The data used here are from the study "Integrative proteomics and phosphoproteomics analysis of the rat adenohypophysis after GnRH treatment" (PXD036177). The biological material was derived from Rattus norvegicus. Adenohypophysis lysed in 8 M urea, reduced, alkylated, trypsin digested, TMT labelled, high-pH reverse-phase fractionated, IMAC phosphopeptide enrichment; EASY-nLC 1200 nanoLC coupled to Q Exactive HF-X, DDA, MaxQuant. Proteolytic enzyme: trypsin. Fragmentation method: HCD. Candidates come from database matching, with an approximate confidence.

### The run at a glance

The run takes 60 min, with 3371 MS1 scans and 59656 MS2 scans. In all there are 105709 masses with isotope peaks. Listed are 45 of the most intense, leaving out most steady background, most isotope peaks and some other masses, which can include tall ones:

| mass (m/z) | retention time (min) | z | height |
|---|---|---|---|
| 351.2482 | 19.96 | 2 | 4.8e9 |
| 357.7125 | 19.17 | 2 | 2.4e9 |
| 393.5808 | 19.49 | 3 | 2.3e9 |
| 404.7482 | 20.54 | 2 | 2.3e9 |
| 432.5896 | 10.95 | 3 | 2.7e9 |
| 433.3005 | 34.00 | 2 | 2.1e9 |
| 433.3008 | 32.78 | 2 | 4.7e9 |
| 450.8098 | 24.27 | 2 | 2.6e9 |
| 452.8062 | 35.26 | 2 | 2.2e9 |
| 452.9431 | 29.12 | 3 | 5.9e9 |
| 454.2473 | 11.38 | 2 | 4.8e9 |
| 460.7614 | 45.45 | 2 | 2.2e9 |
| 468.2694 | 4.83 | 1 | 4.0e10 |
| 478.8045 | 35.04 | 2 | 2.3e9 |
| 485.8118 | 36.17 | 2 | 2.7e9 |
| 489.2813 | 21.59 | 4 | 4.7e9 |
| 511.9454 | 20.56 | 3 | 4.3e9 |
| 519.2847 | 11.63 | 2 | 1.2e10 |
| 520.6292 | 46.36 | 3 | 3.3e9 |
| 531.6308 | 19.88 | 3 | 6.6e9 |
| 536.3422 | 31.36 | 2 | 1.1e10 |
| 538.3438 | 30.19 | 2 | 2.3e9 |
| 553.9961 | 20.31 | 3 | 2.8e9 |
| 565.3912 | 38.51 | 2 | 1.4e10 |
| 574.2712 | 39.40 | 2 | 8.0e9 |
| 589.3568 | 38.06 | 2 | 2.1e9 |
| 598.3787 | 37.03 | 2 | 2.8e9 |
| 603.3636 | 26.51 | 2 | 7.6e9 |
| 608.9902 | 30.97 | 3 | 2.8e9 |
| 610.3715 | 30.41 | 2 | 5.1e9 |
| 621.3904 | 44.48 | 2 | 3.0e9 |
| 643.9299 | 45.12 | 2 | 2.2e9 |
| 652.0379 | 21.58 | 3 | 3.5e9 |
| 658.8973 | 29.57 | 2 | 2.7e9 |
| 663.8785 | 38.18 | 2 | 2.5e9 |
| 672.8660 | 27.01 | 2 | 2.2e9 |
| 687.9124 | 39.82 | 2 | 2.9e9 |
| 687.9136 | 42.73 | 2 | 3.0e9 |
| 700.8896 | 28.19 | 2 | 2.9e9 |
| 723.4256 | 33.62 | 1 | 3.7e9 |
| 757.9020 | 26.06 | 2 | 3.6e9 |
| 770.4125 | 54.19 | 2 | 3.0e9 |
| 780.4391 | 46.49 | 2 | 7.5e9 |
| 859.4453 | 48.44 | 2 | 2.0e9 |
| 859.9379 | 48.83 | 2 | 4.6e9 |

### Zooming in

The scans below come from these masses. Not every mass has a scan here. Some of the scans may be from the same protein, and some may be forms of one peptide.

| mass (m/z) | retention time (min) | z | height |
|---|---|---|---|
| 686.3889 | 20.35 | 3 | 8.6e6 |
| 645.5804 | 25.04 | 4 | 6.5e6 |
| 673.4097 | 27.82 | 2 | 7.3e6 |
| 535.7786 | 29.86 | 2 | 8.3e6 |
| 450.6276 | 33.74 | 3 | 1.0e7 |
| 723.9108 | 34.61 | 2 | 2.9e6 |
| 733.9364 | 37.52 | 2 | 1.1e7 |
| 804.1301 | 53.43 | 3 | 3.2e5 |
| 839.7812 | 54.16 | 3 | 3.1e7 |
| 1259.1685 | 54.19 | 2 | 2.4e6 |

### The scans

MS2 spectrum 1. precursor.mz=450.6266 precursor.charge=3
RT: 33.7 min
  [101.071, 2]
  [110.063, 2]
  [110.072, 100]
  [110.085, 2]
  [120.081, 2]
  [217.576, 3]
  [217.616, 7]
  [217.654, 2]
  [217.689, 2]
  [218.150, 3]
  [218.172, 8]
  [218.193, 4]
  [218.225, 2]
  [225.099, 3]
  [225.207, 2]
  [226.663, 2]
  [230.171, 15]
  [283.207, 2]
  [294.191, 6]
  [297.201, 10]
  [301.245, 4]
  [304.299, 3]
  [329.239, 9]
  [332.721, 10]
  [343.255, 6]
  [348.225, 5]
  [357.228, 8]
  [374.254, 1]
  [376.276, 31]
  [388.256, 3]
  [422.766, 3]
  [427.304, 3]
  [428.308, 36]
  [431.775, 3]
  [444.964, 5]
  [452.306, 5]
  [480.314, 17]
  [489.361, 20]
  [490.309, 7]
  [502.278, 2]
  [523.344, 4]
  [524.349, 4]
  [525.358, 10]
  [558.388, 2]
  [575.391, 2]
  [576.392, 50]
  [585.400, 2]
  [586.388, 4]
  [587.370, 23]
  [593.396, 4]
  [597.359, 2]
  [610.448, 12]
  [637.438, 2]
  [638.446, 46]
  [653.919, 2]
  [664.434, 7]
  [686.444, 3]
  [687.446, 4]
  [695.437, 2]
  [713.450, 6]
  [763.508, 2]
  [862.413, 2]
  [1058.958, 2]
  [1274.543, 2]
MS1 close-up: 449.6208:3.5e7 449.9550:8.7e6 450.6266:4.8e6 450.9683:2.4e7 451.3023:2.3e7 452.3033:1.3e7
Matches:
#1 [TMT6plex]-LHLAVPNK[TMT6plex]: 99%
Fragment matches:
imm(H) 110.072
tag ion 230.171
y3++ 294.191
b3++ 297.201
b4++ 332.721
b1 343.255
y1 376.276
b2 480.314
b3-H2O 575.391
y3 587.370
b3 593.396
b4 664.434
y4 686.444
b5 763.508
Further peaks fit a co-eluting peptide: [TMT6plex]-VVPLHSLK[TMT6plex], 3+, precursor 450.97. Ions: b2 428.308, y2 489.361, b3 525.358, y3 576.392, b4 638.446, y4 713.450

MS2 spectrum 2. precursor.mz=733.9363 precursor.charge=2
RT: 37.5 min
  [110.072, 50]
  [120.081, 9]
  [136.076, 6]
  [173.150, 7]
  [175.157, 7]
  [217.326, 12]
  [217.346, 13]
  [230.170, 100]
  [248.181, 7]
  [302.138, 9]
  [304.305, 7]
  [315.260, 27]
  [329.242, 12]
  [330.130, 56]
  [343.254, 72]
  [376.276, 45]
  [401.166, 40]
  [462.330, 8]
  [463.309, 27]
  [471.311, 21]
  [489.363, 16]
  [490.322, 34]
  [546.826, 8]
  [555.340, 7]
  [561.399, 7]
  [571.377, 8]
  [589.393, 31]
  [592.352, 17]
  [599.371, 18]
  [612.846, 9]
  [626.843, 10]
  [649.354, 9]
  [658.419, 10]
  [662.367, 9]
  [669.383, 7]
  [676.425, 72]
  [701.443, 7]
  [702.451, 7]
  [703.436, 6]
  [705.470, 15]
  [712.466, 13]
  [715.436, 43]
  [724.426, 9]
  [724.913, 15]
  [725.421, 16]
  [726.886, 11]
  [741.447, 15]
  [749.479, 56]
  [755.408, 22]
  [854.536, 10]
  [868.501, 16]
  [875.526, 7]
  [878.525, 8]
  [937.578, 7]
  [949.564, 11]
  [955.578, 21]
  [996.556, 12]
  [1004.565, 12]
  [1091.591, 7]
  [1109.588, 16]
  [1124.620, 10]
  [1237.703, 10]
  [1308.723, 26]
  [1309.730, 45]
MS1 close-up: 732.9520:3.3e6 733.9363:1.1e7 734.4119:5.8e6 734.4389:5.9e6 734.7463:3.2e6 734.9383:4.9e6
Matches:
#1 [TMT6plex]-LQQLYESK[TMT6plex]: 99%
Fragment matches:
imm(Y) 136.076
tag ion 230.170
a1 315.260
b1 343.254
y1 376.276
y2 463.309
b2 471.311
a3 571.377
y3 592.352
b3 599.371
b4 712.466
precursor-NH3++ 725.421
y4 755.408
y5 868.501
b5 875.526
y6 996.556
b6 1004.565
b7 1091.591
y7 1124.620
Further peaks fit a co-eluting peptide: [TMT6plex]-VLQGNITHC[Carbamidomethyl]AEPYIK[TMT6plex], 3+, precursor 734.41. Ions: y2 489.363, b5 741.447, y4 749.479, b6 854.536, y5 878.525, b7 955.578, y7 1109.588

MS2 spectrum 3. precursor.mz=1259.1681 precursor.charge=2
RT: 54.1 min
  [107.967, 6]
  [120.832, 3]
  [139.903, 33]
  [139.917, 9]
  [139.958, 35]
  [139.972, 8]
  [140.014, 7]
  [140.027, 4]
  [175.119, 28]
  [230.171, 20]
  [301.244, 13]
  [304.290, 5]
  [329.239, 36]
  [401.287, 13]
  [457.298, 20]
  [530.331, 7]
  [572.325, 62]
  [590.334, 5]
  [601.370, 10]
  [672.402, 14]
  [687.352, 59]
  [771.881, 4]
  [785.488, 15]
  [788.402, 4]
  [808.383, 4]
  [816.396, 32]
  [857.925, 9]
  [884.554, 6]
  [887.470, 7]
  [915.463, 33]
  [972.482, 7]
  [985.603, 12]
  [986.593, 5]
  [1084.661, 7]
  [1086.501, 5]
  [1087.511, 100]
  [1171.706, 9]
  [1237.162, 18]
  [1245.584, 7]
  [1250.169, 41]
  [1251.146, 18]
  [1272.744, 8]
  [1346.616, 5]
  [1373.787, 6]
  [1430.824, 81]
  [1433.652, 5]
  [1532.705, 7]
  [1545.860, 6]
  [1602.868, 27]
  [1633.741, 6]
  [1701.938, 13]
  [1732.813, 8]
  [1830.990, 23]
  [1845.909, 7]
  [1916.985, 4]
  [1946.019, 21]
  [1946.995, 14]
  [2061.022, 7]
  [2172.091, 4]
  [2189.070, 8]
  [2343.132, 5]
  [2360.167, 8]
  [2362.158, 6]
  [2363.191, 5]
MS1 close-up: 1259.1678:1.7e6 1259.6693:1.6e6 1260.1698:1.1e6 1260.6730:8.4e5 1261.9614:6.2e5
Matches:
#1 [TMT6plex]-VQDDEVGDGTTSVTVLAAELLR: 99%
Fragment matches:
y1 175.119
tag ion 230.171
a1 301.244
b1 329.239
y3 401.287
b2 457.298
y4 530.331
b3 572.325
y5 601.370
y6 672.402
b4 687.352
y7 785.488
a5 788.402
b5 816.396
y8 884.554
a6 887.470
b6 915.463
b7 972.482
y9 985.603
y10 1084.661
b8 1087.511
y11 1171.706
b10 1245.584
precursor-H2O++ 1250.169
y12 1272.744
b11 1346.616
y13 1373.787
y14 1430.824
b12 1433.652
b13 1532.705
y15 1545.860
y16 1602.868
y17 1701.938
b15 1732.813
y18 1830.990
b16 1845.909
b17 1916.985
y19 1946.019
y20 2061.022
y21-NH3 2172.091
y21 2189.070

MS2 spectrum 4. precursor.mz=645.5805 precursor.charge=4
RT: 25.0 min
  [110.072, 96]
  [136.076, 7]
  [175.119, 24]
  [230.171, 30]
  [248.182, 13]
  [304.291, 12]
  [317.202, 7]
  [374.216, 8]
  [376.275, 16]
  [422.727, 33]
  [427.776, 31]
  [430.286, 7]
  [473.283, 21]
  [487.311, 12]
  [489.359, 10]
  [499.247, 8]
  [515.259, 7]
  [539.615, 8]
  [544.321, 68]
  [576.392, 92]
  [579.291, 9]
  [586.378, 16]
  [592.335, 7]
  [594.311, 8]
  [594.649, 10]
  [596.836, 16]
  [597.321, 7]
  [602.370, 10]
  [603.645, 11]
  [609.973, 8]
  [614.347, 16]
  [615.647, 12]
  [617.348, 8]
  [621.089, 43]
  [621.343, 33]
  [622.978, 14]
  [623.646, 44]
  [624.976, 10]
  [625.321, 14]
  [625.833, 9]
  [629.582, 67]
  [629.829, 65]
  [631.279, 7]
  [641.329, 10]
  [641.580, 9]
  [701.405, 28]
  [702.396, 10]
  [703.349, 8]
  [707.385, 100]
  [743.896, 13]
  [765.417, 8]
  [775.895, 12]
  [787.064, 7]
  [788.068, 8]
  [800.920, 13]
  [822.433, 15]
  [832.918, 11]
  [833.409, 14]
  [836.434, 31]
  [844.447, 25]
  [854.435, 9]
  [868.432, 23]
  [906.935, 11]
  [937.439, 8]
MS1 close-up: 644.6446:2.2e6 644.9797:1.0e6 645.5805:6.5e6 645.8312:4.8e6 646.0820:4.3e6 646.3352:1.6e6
Matches:
#1 [TMT6plex]-SLGVDM[Oxidation]DDK[TMT6plex]DNAHYAVQAR: 99%
Fragment matches:
imm(H) 110.072
imm(Y) 136.076
y1 175.119
tag ion 230.171
b1 317.202
y3 374.216
y7++ 422.727
b2 430.286
y4 473.283
b3 487.311
y9++ 515.259
y12+++ 539.615
y5 544.321
b4 586.378
b13+++ 624.976
precursor-CH4SO++++ 629.582
precursor-CH4SO++++ 13C 629.829
precursor-NH3++++ 641.329
precursor-NH3++++ 13C 641.580
b5 701.405
internal DDK[TMT6plex]D 703.349
y6 707.385
b10++ 775.895
b11++ 832.918
y7 844.447
b12++ 868.432

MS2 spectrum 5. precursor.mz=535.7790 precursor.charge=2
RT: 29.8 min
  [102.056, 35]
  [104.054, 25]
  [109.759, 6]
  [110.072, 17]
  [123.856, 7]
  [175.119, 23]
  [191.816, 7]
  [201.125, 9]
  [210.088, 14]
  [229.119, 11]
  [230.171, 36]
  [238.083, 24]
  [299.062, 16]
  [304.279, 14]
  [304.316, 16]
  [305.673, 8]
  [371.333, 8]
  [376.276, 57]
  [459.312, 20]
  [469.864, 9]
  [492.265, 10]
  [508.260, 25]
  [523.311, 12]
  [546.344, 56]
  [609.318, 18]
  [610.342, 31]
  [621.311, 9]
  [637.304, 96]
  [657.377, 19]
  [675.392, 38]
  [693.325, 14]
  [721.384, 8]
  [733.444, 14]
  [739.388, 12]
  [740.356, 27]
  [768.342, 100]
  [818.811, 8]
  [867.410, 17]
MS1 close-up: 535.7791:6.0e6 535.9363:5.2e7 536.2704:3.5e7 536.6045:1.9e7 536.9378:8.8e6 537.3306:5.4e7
Matches: not identified

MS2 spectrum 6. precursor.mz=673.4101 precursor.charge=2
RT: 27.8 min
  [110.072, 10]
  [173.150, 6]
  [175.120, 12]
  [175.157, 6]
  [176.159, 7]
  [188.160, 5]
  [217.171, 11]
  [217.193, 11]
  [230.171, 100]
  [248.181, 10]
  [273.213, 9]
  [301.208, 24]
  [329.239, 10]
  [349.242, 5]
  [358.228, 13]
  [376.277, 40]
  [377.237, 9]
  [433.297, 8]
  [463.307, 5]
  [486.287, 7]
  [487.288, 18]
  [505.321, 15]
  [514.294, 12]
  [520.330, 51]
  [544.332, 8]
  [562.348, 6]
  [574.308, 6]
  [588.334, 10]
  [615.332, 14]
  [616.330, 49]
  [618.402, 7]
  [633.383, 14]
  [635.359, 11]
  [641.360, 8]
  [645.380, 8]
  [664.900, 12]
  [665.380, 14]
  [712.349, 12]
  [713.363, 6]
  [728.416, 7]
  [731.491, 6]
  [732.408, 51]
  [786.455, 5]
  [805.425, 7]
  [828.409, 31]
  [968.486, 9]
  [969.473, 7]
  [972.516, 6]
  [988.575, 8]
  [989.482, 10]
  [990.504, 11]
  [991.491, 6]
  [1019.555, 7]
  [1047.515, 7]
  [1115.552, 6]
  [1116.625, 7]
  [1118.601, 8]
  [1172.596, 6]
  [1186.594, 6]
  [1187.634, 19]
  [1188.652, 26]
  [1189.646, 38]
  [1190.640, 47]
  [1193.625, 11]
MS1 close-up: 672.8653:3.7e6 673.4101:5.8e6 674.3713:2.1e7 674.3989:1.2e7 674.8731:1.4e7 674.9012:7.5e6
Matches:
#1 [TMT6plex]-QQEILEK[TMT6plex]: 50%
#2 [TMT6plex]-QQELIEK[TMT6plex]: 30%
#3 [TMT6plex]-QQELLEK[TMT6plex]: 5%
Fragment matches, taking the likeliest candidate:
tag ion 230.171
b1 358.228
y1 376.277
b2 486.287
y2 505.321
b3 615.332
y3 618.402
precursor-NH3++ 664.900
b4 728.416
y4 731.491
y6 988.575
Further peaks fit a co-eluting peptide: [TMT6plex]-FYGDQEK[TMT6plex], 2+, precursor 672.86. Ions: y3 633.383, b4 712.349, y5 805.425, y6 968.486

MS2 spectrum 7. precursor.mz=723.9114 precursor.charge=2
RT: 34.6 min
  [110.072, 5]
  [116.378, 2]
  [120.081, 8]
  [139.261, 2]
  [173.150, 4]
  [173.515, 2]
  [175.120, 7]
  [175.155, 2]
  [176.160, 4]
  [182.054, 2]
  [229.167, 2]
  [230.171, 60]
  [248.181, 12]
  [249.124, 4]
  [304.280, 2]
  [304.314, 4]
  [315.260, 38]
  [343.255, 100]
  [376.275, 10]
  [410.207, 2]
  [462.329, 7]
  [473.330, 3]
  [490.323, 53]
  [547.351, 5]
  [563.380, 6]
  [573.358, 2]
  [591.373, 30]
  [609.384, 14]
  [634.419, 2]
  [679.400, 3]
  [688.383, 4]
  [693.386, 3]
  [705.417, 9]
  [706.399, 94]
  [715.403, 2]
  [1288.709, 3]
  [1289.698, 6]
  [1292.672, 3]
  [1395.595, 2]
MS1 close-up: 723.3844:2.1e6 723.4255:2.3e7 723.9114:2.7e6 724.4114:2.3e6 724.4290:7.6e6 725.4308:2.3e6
Matches: unidentified

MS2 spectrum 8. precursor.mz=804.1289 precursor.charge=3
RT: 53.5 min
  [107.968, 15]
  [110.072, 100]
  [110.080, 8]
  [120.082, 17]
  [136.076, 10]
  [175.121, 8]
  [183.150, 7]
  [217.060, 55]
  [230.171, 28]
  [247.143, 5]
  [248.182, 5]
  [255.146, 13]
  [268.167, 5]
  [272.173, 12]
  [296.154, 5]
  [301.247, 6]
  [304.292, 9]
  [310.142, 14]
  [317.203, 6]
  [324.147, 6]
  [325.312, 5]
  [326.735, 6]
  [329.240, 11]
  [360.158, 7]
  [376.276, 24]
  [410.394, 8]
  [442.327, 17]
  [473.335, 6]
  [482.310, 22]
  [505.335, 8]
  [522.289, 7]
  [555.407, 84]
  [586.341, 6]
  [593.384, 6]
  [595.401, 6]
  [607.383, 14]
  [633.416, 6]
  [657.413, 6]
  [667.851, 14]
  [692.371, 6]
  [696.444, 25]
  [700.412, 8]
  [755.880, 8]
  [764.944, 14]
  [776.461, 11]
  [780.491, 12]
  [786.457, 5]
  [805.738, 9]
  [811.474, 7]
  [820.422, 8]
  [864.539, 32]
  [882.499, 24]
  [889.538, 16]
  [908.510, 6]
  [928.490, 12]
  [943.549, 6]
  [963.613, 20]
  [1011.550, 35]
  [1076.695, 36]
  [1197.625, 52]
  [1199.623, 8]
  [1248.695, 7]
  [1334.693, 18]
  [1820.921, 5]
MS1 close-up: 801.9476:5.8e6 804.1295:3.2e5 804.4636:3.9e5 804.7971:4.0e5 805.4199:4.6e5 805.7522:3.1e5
Matches:
#1 [TMT6plex]-VLLPPDVLHWEADTIPIPR: 99%
Fragment matches:
imm(H) 110.072
y1 175.121
tag ion 230.171
y2-NH3 255.146
y2 272.173
internal HW-CO 296.154
a1 301.247
internal PPD 310.142
internal HW 324.147
b1 329.240
b2 442.327
y4 482.310
b3 555.407
y5 595.401
b9++ 607.383
y11++ 667.851
y6 696.444
b10++ 700.412
b11++ 764.944
y7 811.474
b6 864.539
y8 882.499
b14++ 908.510
y16++ 928.490
b7 963.613
y9 1011.550
b8 1076.695
y10 1197.625
y11 1334.693

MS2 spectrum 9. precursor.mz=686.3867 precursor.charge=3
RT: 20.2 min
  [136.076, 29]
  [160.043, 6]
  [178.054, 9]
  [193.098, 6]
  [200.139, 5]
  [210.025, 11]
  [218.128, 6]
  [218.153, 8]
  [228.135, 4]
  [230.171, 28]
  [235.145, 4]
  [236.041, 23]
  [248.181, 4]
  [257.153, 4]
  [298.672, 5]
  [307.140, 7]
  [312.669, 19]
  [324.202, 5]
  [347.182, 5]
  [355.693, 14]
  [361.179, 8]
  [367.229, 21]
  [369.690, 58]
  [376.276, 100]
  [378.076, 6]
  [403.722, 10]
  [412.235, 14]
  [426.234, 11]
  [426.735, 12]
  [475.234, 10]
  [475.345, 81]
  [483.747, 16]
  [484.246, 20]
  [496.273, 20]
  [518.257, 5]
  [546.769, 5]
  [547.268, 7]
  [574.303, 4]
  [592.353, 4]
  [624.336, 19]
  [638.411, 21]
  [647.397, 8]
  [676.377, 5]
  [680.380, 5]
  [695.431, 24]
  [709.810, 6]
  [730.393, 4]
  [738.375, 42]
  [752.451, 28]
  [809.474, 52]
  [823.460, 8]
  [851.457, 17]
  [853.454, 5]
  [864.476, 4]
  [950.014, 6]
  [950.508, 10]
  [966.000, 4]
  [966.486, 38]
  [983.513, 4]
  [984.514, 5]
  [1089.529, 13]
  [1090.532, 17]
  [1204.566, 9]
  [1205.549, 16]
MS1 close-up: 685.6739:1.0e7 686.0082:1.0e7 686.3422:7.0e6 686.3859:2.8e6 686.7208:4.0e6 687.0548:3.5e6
Matches: no reliable match

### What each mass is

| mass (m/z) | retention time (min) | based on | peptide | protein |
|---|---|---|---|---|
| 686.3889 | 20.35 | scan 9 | unknown | - |
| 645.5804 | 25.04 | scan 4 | [TMT6plex]-SLGVDM[Oxidation]DDK[TMT6plex]DNAHYAVQAR | a variant or close relative of Gtpbp4 |
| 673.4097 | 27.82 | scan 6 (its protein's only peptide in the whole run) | [TMT6plex]-QQEILEK[TMT6plex] (I or L uncertain) | Ttc17 (rests on one peptide) |
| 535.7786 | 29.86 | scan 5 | unknown | - |
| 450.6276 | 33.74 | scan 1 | [TMT6plex]-LHLAVPNK[TMT6plex] | Gtpbp4 |
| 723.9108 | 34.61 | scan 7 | unknown | - |
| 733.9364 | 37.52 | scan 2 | [TMT6plex]-LQQLYESK[TMT6plex] | Ccdc186 |
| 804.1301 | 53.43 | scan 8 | [TMT6plex]-VLLPPDVLHWEADTIPIPR | Stab1 |
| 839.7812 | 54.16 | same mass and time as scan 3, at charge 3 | [TMT6plex]-VQDDEVGDGTTSVTVLAAELLR | Cct2 |
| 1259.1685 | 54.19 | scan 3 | [TMT6plex]-VQDDEVGDGTTSVTVLAAELLR | Cct2 |

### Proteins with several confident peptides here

- Scans 1 and 4: 2 peptides of GTP-binding protein 4 (Gtpbp4, Q99P77) or of its close relatives.